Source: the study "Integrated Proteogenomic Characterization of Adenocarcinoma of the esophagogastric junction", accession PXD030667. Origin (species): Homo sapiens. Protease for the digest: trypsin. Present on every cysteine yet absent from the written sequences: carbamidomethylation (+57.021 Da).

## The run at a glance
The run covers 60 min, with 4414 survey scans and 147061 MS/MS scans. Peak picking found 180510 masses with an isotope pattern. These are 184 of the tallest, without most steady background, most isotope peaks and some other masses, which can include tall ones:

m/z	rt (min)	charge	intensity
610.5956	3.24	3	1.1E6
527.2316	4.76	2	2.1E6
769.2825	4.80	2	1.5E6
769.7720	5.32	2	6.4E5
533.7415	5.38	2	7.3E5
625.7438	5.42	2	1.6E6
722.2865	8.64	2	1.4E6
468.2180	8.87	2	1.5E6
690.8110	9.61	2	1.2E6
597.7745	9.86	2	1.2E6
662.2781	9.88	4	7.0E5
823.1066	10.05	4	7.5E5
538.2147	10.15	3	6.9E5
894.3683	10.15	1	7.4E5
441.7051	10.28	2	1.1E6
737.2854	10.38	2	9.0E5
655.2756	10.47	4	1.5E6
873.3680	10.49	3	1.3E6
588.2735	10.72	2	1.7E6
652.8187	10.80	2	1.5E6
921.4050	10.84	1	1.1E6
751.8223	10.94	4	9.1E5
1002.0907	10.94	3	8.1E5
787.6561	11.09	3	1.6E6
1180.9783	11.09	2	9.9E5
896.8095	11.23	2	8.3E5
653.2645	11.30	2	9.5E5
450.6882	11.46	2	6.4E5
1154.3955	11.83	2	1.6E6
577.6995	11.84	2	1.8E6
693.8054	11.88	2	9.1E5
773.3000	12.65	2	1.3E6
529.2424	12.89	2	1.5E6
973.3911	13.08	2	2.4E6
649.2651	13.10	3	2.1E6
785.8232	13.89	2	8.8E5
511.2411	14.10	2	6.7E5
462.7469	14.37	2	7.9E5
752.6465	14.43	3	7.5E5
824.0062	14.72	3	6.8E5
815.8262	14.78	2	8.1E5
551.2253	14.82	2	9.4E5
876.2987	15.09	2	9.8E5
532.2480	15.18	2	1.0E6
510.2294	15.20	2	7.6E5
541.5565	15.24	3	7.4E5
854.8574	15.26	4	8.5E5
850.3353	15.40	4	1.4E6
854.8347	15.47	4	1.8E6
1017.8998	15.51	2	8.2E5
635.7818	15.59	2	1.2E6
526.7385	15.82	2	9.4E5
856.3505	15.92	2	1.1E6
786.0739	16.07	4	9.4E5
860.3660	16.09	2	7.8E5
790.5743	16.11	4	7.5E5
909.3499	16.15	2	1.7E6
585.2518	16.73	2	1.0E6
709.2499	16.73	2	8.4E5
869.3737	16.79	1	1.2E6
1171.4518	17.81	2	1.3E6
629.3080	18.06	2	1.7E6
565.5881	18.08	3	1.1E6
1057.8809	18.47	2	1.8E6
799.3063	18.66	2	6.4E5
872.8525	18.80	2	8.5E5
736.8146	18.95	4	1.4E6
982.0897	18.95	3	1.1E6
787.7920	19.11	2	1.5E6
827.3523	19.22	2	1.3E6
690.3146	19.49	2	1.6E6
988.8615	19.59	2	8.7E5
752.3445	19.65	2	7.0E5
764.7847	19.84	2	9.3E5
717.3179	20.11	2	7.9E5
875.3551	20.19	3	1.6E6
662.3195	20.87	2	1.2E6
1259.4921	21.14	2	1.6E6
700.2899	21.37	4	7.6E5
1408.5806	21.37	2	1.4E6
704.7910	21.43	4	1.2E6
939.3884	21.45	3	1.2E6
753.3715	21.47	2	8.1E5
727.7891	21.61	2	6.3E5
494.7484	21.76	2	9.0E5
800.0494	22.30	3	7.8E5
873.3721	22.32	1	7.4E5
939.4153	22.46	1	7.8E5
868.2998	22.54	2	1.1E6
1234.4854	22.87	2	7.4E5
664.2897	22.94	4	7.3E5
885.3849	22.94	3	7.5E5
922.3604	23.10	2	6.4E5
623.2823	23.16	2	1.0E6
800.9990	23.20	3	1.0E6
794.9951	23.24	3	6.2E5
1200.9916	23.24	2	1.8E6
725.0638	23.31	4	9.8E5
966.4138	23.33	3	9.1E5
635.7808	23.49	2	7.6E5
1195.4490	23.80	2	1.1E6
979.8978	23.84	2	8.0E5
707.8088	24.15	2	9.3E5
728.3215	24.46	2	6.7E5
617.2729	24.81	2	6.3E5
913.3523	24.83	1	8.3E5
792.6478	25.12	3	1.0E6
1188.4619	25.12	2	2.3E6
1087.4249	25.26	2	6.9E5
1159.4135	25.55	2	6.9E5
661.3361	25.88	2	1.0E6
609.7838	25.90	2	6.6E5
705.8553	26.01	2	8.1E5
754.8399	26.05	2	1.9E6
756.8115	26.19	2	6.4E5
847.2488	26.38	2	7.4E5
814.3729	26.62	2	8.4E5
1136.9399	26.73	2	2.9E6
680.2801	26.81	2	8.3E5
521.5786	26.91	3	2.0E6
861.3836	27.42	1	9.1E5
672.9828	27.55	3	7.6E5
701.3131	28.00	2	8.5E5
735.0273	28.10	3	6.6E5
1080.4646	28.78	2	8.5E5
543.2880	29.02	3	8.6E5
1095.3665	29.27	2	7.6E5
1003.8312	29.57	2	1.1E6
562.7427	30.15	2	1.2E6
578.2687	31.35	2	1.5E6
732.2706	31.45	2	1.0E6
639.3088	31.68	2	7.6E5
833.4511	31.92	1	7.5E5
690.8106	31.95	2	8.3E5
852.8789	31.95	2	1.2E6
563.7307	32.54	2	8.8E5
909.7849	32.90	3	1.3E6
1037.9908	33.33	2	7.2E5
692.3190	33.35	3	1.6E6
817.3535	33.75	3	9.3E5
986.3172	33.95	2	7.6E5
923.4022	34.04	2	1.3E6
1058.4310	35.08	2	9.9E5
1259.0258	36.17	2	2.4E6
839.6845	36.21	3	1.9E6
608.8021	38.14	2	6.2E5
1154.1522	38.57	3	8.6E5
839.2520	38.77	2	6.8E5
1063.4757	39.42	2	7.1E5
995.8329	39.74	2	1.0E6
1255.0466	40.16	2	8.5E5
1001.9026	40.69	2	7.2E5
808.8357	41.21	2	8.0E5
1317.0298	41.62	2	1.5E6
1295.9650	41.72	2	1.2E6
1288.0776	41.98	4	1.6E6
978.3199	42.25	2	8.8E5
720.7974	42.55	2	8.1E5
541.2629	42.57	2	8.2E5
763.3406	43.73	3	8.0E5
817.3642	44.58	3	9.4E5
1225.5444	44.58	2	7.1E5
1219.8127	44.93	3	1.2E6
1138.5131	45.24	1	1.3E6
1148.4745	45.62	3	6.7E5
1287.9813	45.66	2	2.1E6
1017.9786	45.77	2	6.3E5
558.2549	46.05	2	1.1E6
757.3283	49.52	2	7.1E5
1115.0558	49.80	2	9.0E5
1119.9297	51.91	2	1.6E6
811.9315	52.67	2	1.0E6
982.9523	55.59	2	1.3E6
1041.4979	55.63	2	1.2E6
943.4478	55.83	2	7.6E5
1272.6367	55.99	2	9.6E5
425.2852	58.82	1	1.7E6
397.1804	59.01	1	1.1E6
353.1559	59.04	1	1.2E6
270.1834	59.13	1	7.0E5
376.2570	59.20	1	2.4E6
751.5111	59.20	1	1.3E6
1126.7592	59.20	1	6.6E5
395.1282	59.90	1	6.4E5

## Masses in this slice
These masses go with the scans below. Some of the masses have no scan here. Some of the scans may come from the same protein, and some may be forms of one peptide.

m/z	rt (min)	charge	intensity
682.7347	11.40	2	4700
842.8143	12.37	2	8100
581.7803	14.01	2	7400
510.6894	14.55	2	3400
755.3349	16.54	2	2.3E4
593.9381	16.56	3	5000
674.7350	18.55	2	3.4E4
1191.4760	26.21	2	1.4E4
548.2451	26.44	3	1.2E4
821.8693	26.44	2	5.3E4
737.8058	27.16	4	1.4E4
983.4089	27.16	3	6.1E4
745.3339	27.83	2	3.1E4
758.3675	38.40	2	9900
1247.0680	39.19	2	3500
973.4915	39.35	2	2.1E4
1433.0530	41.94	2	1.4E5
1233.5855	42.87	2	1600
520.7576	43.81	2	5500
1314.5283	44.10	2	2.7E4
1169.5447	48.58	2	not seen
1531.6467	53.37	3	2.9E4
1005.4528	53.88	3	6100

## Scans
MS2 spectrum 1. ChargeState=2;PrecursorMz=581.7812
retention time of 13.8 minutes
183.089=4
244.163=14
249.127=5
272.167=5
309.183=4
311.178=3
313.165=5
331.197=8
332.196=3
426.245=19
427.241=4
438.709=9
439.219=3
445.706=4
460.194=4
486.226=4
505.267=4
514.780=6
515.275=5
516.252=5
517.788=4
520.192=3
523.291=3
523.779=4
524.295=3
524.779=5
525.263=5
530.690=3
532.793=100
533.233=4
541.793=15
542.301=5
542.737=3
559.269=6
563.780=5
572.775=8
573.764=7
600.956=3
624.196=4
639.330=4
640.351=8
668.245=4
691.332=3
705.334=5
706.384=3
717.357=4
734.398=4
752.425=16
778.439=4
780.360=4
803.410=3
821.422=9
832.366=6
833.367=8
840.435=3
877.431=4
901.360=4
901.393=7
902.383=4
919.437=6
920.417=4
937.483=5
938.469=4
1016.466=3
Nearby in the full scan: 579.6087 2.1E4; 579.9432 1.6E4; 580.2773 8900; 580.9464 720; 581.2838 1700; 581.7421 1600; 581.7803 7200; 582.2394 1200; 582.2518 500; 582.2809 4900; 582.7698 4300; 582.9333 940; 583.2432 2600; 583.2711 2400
Match: RSS[+79.9663]LPPNSPK 80%; or RS[+79.9663]SLPPNSPK 15%
Positional isomers that this scan does not fully resolve.
Peak annotations (first sequence): 244.163 y2, 331.197 y3, 542.301 y5, 752.425 y7, 919.437 y8, 832.366 b7, 1016.466 b9, 525.263 y5-NH3, 313.165 b3-H3PO4, 426.245 b4-H3PO4, 523.291 b5-H3PO4, 734.398 b7-H3PO4, 821.422 b8-H3PO4, 901.393 b8-H2O, 902.383 b8-NH3, 532.793 parent-H3PO4++, 572.775 parent-H2O++

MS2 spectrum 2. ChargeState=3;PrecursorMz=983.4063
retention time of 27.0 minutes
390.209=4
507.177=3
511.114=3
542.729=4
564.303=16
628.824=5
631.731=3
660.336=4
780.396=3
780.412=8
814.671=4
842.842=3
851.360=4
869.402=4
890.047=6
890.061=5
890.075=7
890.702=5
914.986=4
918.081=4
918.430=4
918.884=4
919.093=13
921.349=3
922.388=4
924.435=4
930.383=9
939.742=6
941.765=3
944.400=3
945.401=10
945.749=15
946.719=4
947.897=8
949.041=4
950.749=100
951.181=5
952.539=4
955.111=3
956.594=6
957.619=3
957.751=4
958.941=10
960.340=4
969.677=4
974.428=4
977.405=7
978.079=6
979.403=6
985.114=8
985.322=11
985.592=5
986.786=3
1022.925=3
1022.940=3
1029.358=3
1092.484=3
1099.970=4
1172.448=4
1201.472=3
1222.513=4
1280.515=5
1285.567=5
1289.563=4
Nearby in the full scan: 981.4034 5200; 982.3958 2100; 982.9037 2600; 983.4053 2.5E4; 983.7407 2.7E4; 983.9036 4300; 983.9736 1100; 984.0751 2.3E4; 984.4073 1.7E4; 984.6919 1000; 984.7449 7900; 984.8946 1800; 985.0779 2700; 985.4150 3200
Match: LS[+79.9663]PERSS[+79.9663]DSESNENEPHLPHGVSQR 40%; or LS[+79.9663]PERS[+79.9663]SDSESNENEPHLPHGVSQR 40%
Positional isomers that this scan does not fully resolve.
Peak annotations (first sequence): 390.209 y3, 780.412 y7, 564.303 y10++, 628.824 y11++, 958.941 y17++, 1099.970 y19++, 890.047 y23+++, 507.177 b4, 1285.567 y23-H3PO4++, 950.749 parent-H3PO4+++, 977.405 parent-H2O+++

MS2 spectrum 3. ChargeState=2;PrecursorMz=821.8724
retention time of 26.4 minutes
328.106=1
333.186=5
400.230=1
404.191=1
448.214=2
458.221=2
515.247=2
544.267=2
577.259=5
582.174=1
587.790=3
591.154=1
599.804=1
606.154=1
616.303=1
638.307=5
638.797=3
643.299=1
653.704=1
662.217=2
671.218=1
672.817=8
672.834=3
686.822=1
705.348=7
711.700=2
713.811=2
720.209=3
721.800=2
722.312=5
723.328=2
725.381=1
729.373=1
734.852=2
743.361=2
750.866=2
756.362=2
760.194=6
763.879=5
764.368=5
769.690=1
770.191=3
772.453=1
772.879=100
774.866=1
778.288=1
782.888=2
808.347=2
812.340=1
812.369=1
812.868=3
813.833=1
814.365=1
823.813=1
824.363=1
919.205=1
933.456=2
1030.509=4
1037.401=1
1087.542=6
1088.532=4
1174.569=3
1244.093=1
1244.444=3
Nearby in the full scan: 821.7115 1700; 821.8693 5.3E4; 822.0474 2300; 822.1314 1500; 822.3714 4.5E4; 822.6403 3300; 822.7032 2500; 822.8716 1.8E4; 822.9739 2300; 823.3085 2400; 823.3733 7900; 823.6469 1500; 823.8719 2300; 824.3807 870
Match: SIS[+79.9663]TSGPLDKEDTGR 95%
Peak annotations: 333.186 y3, 448.214 y4, 577.259 y5, 705.348 y6, 933.456 y8, 1030.509 y9, 1087.542 y10, 544.267 y10++, 1174.569 y11, 587.790 y11++, 638.307 y12++, 721.800 y13++, 672.817 y13-H3PO4++, 729.373 y14-H3PO4++, 458.221 b5-H3PO4, 515.247 b6-H3PO4, 725.381 b8-H3PO4, 772.879 parent-H3PO4++, 812.868 parent-H2O++

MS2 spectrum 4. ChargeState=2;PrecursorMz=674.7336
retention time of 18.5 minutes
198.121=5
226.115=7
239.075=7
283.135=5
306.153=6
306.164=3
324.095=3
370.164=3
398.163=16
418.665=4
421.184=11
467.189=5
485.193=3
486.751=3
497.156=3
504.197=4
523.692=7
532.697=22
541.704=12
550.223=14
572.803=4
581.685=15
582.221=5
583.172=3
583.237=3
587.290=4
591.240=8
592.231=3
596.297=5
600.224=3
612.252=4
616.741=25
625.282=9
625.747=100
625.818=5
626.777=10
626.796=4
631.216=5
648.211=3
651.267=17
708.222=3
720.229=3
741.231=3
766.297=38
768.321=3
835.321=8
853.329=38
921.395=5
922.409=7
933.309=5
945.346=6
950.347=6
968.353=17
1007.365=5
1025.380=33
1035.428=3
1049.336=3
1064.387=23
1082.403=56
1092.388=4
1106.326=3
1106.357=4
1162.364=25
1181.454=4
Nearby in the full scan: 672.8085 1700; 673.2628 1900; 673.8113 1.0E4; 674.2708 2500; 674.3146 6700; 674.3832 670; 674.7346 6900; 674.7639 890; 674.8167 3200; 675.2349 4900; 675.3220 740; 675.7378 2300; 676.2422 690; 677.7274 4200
Match: S[+79.9663]VGGDSDTEDMR 99%
Peak annotations: 306.164 y2, 421.184 y3, 550.223 y4, 651.267 y5, 766.297 y6, 853.329 y7, 968.353 y8, 1025.380 y9, 1082.403 y10, 541.704 y10++, 1181.454 y11, 591.240 y11++, 324.095 b3, 583.172 b6, 835.321 y7-H2O, 418.665 y7-NH3++, 950.347 y8-H2O, 1007.365 y9-H2O, 504.197 y9-H2O++, 1064.387 y10-H2O, 532.697 y10-H2O++, 582.221 y11-H2O++, 226.115 b3-H3PO4, 283.135 b4-H3PO4, 398.163 b5-H3PO4, 485.193 b6-H3PO4, 600.224 b7-H3PO4, 945.346 b10-H3PO4, 239.075 a2, 625.747 parent-H3PO4++

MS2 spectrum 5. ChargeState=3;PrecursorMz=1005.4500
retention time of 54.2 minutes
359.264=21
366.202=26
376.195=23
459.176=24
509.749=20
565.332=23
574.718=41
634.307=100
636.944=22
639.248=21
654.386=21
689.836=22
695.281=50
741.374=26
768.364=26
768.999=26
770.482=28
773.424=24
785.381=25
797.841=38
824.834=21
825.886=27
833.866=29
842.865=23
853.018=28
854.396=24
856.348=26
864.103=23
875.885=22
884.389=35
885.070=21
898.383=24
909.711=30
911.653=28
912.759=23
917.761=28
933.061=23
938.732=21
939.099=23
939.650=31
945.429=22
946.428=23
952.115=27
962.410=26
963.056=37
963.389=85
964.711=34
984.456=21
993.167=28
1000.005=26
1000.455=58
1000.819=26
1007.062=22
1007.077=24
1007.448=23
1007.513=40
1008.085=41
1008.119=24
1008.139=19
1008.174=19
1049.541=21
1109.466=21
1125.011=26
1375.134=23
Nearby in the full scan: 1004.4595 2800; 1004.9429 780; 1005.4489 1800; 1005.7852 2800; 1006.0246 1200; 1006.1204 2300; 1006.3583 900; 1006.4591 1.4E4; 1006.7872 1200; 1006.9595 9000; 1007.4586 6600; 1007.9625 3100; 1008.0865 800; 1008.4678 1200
Match: no peptide assigned

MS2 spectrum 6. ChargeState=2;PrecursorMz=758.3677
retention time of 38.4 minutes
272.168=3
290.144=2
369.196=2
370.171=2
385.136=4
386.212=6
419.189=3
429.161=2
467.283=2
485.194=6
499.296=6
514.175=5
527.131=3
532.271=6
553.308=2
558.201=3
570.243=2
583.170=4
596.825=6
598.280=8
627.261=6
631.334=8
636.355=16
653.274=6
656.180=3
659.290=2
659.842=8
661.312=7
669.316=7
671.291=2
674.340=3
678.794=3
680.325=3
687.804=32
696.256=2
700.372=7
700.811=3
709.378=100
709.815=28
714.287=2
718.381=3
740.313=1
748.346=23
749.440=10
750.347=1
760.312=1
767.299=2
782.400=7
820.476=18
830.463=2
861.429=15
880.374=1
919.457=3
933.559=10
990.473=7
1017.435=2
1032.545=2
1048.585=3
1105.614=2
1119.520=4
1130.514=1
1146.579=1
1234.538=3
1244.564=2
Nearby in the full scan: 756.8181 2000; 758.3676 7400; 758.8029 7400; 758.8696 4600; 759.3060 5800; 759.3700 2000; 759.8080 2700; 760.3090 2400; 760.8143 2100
Match: VGS[+79.9663]SGDIALHINPR 95%
Peak annotations: 272.168 y2, 386.212 y3, 499.296 y4, 636.355 y5, 749.440 y6, 820.476 y7, 933.559 y8, 467.283 y8++, 1048.585 y9, 1105.614 y10, 553.308 y10++, 596.825 y11++, 680.325 y12++, 583.170 b6, 696.256 b7, 767.299 b8, 880.374 b9, 1017.435 b10, 1130.514 b11, 1244.564 b12, 631.334 y12-H3PO4++, 659.842 y13-H3PO4++, 370.171 b5-H3PO4, 485.194 b6-H3PO4, 598.280 b7-H3PO4, 669.316 b8-H3PO4, 782.400 b9-H3PO4, 919.457 b10-H3PO4, 1032.545 b11-H3PO4, 1146.579 b12-H3PO4, 709.378 parent-H3PO4++

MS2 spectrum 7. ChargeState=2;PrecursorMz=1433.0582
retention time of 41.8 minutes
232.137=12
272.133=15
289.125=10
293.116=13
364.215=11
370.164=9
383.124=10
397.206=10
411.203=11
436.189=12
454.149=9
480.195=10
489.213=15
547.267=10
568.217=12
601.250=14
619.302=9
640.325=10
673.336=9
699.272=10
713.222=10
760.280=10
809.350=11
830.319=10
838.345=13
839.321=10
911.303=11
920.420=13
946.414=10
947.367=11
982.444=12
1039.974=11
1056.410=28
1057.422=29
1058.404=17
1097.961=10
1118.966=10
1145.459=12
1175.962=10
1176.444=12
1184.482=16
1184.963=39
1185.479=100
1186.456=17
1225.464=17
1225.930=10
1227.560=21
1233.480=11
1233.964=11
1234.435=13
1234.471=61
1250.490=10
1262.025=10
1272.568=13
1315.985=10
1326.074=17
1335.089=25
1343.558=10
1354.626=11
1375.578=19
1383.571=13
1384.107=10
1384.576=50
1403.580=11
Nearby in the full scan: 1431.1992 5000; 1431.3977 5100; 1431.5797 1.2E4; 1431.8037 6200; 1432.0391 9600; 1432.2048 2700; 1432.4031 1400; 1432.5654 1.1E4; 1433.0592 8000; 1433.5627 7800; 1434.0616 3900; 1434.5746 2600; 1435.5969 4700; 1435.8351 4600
Match: S[+79.9663]PSQYSEEEEEEDSGSEHSRSRSR selected as M+1 20%; or RDSLEKESS[+79.9663]DDDT[+79.9663]PFDGSNYLADK selected as M+1 5%; or RDSLEKES[+79.9663]S[+79.9663]DDDTPFDGSNYLADK selected as M+1 5%; or RDS[+79.9663]LEKESSDDDT[+79.9663]PFDGSNYLADK selected as M+1 5%
Peak annotations (first sequence): 1184.482 y20-NH3++, 713.222 b6-NH3, 1383.571 parent-H3PO4++

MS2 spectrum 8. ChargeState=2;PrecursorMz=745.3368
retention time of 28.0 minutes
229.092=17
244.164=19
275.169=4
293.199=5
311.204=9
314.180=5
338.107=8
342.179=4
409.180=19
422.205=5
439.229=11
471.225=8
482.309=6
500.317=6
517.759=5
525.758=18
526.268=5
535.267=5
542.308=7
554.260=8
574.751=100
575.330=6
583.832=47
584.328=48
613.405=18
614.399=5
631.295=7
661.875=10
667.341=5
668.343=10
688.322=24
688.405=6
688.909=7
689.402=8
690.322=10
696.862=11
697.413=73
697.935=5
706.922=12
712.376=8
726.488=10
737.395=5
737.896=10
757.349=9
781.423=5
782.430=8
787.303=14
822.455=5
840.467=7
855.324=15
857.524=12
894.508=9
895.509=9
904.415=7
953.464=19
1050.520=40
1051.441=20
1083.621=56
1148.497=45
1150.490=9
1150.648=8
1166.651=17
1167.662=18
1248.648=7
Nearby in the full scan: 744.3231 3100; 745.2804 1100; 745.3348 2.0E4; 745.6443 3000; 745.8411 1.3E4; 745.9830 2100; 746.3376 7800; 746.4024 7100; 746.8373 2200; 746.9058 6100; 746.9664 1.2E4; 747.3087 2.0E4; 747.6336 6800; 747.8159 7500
Match: GGNLPPVS[+79.9663]PNDSGAK 90%
Peak annotations: 275.169 y3, 688.322 y7, 855.324 y8, 1051.441 y10, 1148.497 y11, 574.751 y11++, 631.295 y12++, 229.092 b3, 342.179 b4, 439.229 b5, 757.349 y8-H3PO4, 953.464 y10-H3PO4, 1050.520 y11-H3PO4, 525.758 y11-H3PO4++, 422.205 b5-NH3, 314.180 a4

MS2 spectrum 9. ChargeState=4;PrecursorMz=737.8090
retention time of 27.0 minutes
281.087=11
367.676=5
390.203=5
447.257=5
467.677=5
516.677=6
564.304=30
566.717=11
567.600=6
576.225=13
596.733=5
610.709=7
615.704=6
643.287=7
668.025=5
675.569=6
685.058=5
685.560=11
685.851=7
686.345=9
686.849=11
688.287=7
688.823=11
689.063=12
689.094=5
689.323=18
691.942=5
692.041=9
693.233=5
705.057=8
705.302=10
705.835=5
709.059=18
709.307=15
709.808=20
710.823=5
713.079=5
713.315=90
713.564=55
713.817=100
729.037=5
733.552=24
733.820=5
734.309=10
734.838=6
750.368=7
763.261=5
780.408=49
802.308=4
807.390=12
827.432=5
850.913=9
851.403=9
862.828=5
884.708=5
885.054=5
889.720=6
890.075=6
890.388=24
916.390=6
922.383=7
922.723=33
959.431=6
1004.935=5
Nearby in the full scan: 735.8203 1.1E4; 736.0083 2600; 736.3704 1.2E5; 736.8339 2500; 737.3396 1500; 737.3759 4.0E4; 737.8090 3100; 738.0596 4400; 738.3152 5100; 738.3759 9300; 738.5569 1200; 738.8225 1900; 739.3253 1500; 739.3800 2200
Match: LS[+79.9663]PERSS[+79.9663]DSESNENEPHLPHGVSQR 30%; or LS[+79.9663]PERS[+79.9663]SDSESNENEPHLPHGVSQR 25%; or LS[+79.9663]PERSSDS[+79.9663]ESNENEPHLPHGVSQR 20%; or LS[+79.9663]PERSSDSES[+79.9663]NENEPHLPHGVSQR 5%
Positional isomers that this scan does not fully resolve.
Peak annotations (first sequence): 390.203 y3, 780.408 y7, 447.257 y8++, 564.304 y10++, 685.851 y12++, 750.368 y13++, 807.390 y14++, 850.913 y15++, 567.600 y15+++, 281.087 b2, 516.677 b8++, 615.704 b10-H2O++, 713.315 parent-H3PO4++++, 733.552 parent-NH3++++, 713.564 parent-H3PO4++++ isotope, 713.817 parent-H3PO4++++ 2nd isotope

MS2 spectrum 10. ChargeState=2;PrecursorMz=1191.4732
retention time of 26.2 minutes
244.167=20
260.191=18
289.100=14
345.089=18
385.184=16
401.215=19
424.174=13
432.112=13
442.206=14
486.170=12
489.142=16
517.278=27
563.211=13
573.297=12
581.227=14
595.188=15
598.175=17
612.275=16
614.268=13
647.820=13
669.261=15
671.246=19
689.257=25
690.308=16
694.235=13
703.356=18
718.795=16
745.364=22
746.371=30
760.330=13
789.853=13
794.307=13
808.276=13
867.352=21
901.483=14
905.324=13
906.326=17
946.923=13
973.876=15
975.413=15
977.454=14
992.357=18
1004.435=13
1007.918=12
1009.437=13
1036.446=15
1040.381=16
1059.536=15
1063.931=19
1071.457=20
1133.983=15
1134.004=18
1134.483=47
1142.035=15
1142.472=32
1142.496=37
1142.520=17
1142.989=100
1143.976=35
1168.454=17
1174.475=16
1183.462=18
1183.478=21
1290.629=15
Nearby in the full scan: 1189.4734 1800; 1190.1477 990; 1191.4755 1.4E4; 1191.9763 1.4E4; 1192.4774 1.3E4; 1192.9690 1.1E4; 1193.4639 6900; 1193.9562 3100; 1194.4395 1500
Match: GSDCSSLSESESTKGS[+79.9663]ADCLPK 25%; or GSDCSSLSESES[+79.9663]TKGSADCLPK 10%; or GSDCSSLSESEST[+79.9663]KGSADCLPK 10%
Positional isomers that this scan does not fully resolve.
Peak annotations (first sequence): 244.167 y2, 517.278 y4, 703.356 y6, 794.307 b8, 489.142 b5-H2O, 689.257 b7-H2O, 905.324 b9-H2O, 992.357 b10-H2O, 1142.496 parent-H3PO4++

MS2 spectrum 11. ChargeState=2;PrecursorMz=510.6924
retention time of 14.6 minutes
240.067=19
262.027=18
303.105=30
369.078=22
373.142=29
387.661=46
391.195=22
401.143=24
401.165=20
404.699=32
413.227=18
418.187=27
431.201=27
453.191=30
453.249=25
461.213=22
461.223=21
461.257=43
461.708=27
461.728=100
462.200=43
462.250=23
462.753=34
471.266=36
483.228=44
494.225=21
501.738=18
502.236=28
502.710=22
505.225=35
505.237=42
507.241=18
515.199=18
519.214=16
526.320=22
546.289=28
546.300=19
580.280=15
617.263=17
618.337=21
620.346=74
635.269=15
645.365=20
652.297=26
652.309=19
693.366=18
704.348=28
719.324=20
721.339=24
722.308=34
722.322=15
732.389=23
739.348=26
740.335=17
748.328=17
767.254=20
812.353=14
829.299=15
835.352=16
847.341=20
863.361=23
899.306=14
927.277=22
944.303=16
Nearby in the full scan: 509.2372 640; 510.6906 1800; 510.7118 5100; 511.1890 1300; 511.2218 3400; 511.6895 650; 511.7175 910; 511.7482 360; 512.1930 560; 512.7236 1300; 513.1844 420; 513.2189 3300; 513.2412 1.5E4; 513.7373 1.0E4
Match: S[+79.9663]NSFNTDR 85%; or SNS[+79.9663]FNTDR 10%
Positional isomers that this scan does not fully resolve.
Peak annotations (first sequence): 391.195 y3, 505.237 y4, 652.309 y5, 739.348 y6, 369.078 b3, 635.269 y5-NH3, 721.339 y6-H2O, 722.308 y6-NH3, 418.187 y7-H2O++, 461.708 parent-H3PO4++

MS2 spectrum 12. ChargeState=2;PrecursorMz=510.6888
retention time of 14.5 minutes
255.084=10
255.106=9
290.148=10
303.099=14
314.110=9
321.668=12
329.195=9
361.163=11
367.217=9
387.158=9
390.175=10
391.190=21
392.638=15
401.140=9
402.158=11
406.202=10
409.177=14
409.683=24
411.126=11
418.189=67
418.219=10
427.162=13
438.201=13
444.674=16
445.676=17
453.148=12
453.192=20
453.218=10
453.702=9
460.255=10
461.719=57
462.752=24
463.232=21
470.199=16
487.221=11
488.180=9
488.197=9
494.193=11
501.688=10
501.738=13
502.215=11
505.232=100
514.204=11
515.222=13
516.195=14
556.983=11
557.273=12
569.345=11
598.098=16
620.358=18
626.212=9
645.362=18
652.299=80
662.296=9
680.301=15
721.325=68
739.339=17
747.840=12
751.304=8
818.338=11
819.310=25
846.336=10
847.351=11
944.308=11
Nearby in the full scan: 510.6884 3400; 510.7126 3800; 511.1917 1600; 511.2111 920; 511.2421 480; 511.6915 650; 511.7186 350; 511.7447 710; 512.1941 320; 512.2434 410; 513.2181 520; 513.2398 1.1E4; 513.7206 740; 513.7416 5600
Same precursor as scan 11 and at about the same time. A modification may sit on another residue here, which would move the fragments between the two sites. Recurring here: scan 11's y3, y4 and y5.
Match: SNS[+79.9663]FNTDR 80%; or S[+79.9663]NSFNTDR 20%
Positional isomers that this scan does not fully resolve.
Peak annotations (first sequence): 391.190 y3, 505.232 y4, 652.299 y5, 487.221 y4-H2O, 721.325 y6-H3PO4, 361.163 y6-H3PO4++, 418.189 y7-H3PO4++, 501.688 parent-H2O++

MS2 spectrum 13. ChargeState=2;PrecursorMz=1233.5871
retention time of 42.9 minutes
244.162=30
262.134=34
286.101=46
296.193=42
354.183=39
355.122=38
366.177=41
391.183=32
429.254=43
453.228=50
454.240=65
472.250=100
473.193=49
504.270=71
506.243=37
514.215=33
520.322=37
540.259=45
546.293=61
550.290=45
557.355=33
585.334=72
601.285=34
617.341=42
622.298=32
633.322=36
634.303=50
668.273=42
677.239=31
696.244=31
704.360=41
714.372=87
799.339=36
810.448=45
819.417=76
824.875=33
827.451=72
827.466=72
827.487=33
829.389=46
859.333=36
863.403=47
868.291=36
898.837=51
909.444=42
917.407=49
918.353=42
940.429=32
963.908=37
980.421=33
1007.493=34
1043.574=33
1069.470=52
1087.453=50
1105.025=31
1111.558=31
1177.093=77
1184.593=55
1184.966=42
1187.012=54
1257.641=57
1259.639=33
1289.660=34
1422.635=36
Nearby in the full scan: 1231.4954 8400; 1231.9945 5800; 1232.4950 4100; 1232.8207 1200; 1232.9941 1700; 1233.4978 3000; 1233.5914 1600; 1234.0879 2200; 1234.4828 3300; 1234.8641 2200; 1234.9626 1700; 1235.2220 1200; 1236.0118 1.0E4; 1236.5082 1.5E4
Match: KNTQIELQSS[+79.9663]PDVQNSLLEDK 60%; or KNTQIELQS[+79.9663]SPDVQNSLLEDK 30%
Positional isomers that this scan does not fully resolve.
Peak annotations (first sequence): 391.183 y3, 504.270 y4, 617.341 y5, 1257.641 y11, 472.250 b4, 585.334 b5, 714.372 b6, 827.466 b7, 824.875 b14++, 454.240 b4-H2O, 810.448 b7-NH3, 1111.558 b10-H3PO4, 1184.593 parent-H3PO4++

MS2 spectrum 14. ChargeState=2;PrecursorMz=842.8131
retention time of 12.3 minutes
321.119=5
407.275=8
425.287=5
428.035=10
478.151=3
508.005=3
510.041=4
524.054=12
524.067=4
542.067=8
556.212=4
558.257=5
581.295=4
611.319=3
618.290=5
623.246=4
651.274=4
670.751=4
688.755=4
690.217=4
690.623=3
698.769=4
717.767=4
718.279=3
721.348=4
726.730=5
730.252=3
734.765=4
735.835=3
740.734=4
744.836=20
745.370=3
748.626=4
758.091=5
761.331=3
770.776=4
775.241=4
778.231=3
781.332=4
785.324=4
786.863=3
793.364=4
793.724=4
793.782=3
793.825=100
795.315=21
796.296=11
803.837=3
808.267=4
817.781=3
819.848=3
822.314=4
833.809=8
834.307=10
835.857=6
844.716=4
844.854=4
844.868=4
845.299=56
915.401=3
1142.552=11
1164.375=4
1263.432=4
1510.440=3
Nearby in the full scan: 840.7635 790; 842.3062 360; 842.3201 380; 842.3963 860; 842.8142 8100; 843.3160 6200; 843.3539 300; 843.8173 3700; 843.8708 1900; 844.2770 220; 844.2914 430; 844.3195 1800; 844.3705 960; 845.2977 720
Match: KKS[+79.9663]VGGDS[+79.9663]DTEDMR 60%
Peak annotations: 651.274 y5, 425.287 b4-H3PO4, 793.825 parent-H3PO4++, 833.809 parent-H2O++, 834.307 parent-NH3++

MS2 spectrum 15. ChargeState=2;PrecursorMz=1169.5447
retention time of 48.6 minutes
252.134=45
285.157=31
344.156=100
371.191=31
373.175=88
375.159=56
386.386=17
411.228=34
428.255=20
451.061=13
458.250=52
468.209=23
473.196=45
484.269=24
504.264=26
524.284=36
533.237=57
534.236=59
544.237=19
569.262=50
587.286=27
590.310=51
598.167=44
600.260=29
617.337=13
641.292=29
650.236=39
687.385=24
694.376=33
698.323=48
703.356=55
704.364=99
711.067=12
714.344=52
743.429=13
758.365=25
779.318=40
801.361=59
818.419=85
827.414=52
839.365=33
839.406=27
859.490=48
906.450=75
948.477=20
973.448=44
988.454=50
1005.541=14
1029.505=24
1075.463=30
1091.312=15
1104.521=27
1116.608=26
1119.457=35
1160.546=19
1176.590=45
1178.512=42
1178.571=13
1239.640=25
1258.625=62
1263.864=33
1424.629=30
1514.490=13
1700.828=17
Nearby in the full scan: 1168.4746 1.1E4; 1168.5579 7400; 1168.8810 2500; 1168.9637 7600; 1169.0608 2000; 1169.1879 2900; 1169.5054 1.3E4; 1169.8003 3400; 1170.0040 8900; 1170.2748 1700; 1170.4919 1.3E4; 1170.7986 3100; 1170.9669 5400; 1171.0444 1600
Match: NTQIELQSS[+79.9663]PDVQNSLLEDK 70%; or NTQIELQSSPDVQNS[+79.9663]LLEDK 15%
Positional isomers that this scan does not fully resolve.
Peak annotations (first sequence): 504.264 y4, 818.419 y7, 1424.629 y12, 344.156 b3, 827.414 b7, 1178.512 b10, 373.175 y3-H2O, 1239.640 y11-H2O, 569.262 b5-NH3, 1160.546 parent-H2O++, 371.191 internal QIE, 641.292 internal PDVQNS

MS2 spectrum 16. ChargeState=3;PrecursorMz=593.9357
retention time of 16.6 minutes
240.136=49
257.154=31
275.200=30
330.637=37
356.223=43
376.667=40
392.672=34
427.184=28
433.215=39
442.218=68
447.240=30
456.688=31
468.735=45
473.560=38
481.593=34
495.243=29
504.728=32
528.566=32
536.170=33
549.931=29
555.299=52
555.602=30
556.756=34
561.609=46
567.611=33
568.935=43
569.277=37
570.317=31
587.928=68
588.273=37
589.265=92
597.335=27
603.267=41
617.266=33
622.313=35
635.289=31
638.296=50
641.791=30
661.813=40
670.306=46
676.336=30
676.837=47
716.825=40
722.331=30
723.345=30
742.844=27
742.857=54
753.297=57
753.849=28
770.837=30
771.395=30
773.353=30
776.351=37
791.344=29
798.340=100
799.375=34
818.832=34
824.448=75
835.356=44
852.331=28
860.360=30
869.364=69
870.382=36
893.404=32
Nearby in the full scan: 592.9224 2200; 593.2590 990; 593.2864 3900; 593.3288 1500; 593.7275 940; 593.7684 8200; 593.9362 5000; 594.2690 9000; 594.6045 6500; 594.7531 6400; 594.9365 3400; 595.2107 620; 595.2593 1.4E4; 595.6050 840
Match: [-17.0265]-QKHEYELNST[+79.9663]PDKK 80%; or [-17.0265]-QKHEYELNS[+79.9663]TPDKK 5%
Positional isomers that this scan does not fully resolve.
Peak annotations (first sequence): 869.364 y7, 770.837 y12++, 240.136 b2, 798.340 b6, 556.756 b9++, 753.297 b12++, 570.317 y5-H3PO4, 771.395 y7-H3PO4, 893.404 b7-H2O, 504.728 b8-NH3++, 587.928 parent-H2O+++

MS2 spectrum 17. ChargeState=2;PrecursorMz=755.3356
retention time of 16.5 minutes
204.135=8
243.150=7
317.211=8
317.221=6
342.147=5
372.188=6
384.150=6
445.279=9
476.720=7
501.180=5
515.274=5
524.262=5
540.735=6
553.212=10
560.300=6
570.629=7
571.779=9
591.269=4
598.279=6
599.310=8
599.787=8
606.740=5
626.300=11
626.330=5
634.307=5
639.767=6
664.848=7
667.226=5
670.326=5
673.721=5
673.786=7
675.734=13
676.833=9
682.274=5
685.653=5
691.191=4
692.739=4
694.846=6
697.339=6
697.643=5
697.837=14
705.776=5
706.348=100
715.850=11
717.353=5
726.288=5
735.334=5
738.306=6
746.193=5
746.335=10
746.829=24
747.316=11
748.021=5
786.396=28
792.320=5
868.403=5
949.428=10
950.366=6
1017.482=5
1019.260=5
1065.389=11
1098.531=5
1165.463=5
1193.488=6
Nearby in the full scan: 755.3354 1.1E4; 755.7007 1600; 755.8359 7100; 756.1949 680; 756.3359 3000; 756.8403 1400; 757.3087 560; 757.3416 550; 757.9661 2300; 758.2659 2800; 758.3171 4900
Match: TGGNARS[+79.9663]PEDQLGK 65%; or T[+79.9663]GGNARSPEDQLGK 5%
Positional isomers that this scan does not fully resolve.
Peak annotations (first sequence): 204.135 y2, 317.221 y3, 445.279 y4, 560.300 y5, 786.396 y7, 950.366 b9, 1065.389 b10, 682.274 b13++, 384.150 b5-NH3, 626.300 b7-H3PO4, 706.348 parent-H3PO4++, 746.335 parent-H2O++, 746.829 parent-NH3++

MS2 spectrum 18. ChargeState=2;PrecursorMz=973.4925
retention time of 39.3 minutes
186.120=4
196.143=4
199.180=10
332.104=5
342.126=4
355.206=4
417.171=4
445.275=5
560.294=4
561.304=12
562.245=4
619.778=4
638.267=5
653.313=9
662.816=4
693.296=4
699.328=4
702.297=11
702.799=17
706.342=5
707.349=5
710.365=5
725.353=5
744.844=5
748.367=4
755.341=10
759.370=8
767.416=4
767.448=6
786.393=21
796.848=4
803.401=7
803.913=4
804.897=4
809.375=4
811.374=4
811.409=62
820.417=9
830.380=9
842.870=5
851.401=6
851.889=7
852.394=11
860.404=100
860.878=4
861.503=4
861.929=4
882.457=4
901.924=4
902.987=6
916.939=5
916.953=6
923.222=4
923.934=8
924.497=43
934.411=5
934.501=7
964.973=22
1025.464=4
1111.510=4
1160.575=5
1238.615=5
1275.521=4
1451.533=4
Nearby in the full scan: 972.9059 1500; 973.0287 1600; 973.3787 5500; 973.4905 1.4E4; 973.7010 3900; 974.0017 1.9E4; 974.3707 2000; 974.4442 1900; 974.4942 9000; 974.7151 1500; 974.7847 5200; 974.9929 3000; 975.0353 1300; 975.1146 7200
Match: LIPITGGNARS[+79.9663]PEDQLGK 80%; or LIPIT[+79.9663]GGNARSPEDQLGK 10%
Positional isomers that this scan does not fully resolve.
Peak annotations (first sequence): 445.275 y4, 560.294 y5, 786.393 y7, 755.341 y14++, 860.404 y16++, 916.953 y17++, 1160.575 b11, 706.342 y14-H3PO4++, 811.409 y16-H3PO4++, 851.401 y16-H2O++, 851.889 y16-NH3++, 199.180 a2, 924.497 parent-H3PO4++, 964.973 parent-NH3++, 342.126 internal PED, 852.394 y16-NH3++ isotope

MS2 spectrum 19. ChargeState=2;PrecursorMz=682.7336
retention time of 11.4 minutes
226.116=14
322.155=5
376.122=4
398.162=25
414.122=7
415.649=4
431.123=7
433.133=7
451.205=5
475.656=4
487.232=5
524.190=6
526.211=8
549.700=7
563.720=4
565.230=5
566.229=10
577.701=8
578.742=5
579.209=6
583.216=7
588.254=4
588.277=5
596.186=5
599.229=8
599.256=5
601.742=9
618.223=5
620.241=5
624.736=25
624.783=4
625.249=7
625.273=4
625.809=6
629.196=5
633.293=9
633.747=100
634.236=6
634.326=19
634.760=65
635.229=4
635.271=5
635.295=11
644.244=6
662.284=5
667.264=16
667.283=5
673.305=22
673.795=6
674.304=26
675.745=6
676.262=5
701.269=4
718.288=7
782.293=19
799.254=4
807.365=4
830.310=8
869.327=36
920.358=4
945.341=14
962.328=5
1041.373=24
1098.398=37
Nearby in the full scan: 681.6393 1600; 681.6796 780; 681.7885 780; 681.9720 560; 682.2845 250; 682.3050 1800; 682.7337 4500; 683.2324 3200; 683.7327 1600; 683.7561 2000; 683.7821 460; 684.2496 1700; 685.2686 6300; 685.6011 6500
Relative to scan 4, the neutral mass is about 16.00 Da heavier. Shifted by that mass: that scan's y2 to 322.155, y4 to 566.229, y5 to 667.264, y6 to 782.293, y7 to 869.327.
Match: S[+79.9663]VGGDSDTEDM[+15.9949]R 99%
Peak annotations: 322.155 y2, 566.229 y4, 667.264 y5, 782.293 y6, 869.327 y7, 1041.373 y9, 1098.398 y10, 549.700 y10++, 599.229 y11++, 799.254 b8, 920.358 y8-CH4SO, 226.116 b3-H3PO4, 398.162 b5-H3PO4, 701.269 b8-H3PO4, 830.310 b9-H3PO4, 945.341 b10-H3PO4, 633.747 parent-H3PO4++

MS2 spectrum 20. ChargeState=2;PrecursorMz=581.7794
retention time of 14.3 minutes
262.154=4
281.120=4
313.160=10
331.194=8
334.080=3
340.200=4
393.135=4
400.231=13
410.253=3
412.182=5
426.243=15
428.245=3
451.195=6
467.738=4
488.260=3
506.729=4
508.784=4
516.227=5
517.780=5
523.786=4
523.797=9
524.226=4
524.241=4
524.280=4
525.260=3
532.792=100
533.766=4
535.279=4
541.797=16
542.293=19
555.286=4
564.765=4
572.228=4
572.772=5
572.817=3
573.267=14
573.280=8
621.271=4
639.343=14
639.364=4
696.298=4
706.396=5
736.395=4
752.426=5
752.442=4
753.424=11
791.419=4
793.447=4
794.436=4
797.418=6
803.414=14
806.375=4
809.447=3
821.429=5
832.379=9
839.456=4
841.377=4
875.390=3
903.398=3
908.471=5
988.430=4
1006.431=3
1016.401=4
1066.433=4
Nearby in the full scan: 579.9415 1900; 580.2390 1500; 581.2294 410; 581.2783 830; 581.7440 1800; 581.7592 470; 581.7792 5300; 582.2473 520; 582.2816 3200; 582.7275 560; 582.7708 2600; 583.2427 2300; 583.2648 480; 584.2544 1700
Match: RS[+79.9663]SLPPNSPK 70%; or RSS[+79.9663]LPPNSPK 25%
Positional isomers that this scan does not fully resolve.
Peak annotations (first sequence): 331.194 y3, 542.293 y5, 639.343 y6, 752.426 y7, 839.456 y8, 524.226 b4, 621.271 b5, 832.379 b7, 524.280 y5-H2O, 525.260 y5-NH3, 908.471 y9-H3PO4, 988.430 y9-H2O, 313.160 b3-H3PO4, 393.135 b3-H2O, 426.243 b4-H3PO4, 262.154 b5-H3PO4++, 821.429 b8-H3PO4, 451.195 b8-H2O++, 532.792 parent-H3PO4++, 572.772 parent-H2O++, 573.267 parent-NH3++

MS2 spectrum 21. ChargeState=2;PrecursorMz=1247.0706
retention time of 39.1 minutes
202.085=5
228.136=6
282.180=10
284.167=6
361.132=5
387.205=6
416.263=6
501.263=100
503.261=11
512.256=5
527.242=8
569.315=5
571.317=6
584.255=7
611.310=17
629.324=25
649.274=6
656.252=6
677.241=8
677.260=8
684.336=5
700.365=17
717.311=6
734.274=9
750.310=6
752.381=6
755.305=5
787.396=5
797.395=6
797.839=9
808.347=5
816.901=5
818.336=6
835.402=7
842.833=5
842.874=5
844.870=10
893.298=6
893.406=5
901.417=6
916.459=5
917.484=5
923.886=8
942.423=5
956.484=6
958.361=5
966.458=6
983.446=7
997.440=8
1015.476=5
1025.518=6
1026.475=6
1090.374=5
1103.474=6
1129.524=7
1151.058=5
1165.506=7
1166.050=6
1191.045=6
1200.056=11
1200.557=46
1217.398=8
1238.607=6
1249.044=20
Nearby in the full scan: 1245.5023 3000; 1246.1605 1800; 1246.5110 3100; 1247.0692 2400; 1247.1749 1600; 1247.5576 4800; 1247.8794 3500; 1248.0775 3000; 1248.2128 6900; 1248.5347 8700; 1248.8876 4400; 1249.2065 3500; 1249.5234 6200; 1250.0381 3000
Match: EPVEETTKS[+79.9663]PSDVNISAQPALSN 45%; or EPVEETTKSPS[+79.9663]DVNISAQPALSN 10%
Positional isomers that this scan does not fully resolve.
Peak annotations (first sequence): 501.263 y5, 629.324 y6, 700.365 y7, 787.396 y8, 584.255 b5, 202.085 y2-H2O, 611.310 y6-H2O, 844.870 b15-H2O++, 282.180 internal PAL

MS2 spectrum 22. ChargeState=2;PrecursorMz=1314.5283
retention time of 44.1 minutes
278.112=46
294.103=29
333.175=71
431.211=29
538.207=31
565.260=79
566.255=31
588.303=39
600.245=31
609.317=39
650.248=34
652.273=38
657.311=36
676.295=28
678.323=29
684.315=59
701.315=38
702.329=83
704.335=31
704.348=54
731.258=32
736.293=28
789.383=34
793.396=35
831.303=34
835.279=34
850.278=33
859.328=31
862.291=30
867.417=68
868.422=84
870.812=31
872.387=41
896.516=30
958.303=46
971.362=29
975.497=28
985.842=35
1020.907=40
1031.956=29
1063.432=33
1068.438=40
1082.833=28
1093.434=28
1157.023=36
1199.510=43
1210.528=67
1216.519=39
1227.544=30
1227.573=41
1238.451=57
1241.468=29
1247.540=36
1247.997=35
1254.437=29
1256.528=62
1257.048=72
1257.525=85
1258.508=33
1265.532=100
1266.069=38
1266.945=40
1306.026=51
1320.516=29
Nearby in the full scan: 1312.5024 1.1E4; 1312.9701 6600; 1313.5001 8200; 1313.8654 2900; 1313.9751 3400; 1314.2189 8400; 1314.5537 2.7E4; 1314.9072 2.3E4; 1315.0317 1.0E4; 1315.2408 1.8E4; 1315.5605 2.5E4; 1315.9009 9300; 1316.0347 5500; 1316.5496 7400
Match: DSLEKES[+79.9663]SDDDTPFDGSNYLADK 25%; or DSLEKESS[+79.9663]DDDTPFDGSNYLADK 20%; or DSLEKESSDDDT[+79.9663]PFDGSNYLADK 5%
Positional isomers that this scan does not fully resolve.
Peak annotations (first sequence): 333.175 y3, 609.317 y5, 867.417 y8, 702.329 b6, 1241.468 b22++, 1247.997 y22-H2O++, 684.315 b6-H2O, 1265.532 parent-H3PO4++, 1306.026 parent-NH3++

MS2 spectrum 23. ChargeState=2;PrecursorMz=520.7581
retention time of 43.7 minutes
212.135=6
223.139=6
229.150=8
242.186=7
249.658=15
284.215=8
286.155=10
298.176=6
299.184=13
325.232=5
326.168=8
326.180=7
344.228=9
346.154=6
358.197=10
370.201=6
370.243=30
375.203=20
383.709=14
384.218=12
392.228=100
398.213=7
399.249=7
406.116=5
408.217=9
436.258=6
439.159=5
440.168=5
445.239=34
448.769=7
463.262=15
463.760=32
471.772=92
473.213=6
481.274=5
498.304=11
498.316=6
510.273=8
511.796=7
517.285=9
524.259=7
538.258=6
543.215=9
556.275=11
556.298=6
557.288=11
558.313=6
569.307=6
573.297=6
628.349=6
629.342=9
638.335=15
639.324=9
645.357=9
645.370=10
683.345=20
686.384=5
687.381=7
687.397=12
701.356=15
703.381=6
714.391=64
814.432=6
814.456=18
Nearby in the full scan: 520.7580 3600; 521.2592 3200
Match: KLQQFS[+79.9663]PL 99%
Peak annotations: 229.150 y2, 543.215 y4, 242.186 b2, 370.243 b3, 498.304 b4, 249.658 b4++, 645.370 b5, 298.176 y3-H3PO4, 445.239 y4-H3PO4, 573.297 y5-H3PO4, 701.356 y6-H3PO4, 814.456 y7-H3PO4, 481.274 b4-NH3, 628.349 b5-NH3, 714.391 b6-H3PO4, 471.772 parent-H3PO4++

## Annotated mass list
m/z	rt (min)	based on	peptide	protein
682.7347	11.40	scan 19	S[+79.9663]VGGDSDTEDM[+15.9949]R	TASOR
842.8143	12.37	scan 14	KKS[+79.9663]VGGDS[+79.9663]DTEDMR (uncertain)	TASOR, if the peptide is right
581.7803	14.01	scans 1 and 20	RSS[+79.9663]LPPNSPK (site uncertain)	DENND4A
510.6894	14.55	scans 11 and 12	S[+79.9663]NSFNTDR (site uncertain)	TASOR
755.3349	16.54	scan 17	TGGNARS[+79.9663]PEDQLGK (uncertain)	TASOR, if the peptide is right
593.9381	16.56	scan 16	[-17.0265]-QKHEYELNST[+79.9663]PDKK (site uncertain)	TASOR
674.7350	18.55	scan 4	S[+79.9663]VGGDSDTEDMR	TASOR
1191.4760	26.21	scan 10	GSDCSSLSESESTKGS[+79.9663]ADCLPK (only a guess)	DENND4A, if the peptide is right
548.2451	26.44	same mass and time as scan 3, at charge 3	SIS[+79.9663]TSGPLDKEDTGR	DENND4A
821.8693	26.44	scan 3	SIS[+79.9663]TSGPLDKEDTGR	DENND4A
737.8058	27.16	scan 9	LS[+79.9663]PERSS[+79.9663]DSESNENEPHLPHGVSQR (site uncertain)	ELAC2
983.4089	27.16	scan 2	LS[+79.9663]PERSS[+79.9663]DSESNENEPHLPHGVSQR (only a guess)	ELAC2, if the peptide is right
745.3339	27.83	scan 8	GGNLPPVS[+79.9663]PNDSGAK	TASOR
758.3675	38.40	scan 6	VGS[+79.9663]SGDIALHINPR	LGALS4
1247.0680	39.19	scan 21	EPVEETTKS[+79.9663]PSDVNISAQPALSN (only a guess)	TASOR, if the peptide is right
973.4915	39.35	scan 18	LIPITGGNARS[+79.9663]PEDQLGK (site uncertain)	TASOR
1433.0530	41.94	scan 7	S[+79.9663]PSQYSEEEEEEDSGSEHSRSRSR selected as M+1 (only a guess)	-
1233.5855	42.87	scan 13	KNTQIELQSS[+79.9663]PDVQNSLLEDK (site uncertain)	TASOR
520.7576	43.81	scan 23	KLQQFS[+79.9663]PL	TASOR
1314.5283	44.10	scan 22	DSLEKES[+79.9663]SDDDTPFDGSNYLADK (only a guess)	DENND4A, if the peptide is right
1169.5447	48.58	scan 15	NTQIELQSS[+79.9663]PDVQNSLLEDK (site uncertain)	TASOR
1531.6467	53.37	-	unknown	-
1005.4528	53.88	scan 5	unknown	-

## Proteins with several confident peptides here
- Scans 1, 3 and 20: 2 peptides of C-myc promoter-binding protein (DENND4A, Q7Z401). These scans cover residues 1249-1258 and 1587-1601 of its 1863 residues. Scans 10 and 22 may belong here too.
- Scans 4, 8, 11, 12, 13, 15, 16, 18, 19 and 23: 8 peptides of Protein TASOR (TASOR, Q9UK61). These scans cover residues 342-349, 628-635, 694-705, 810-823, 917-934, 1096-1110 and 1543-1563 of its 1670 residues. Scans 14, 17 and 21 may belong here too.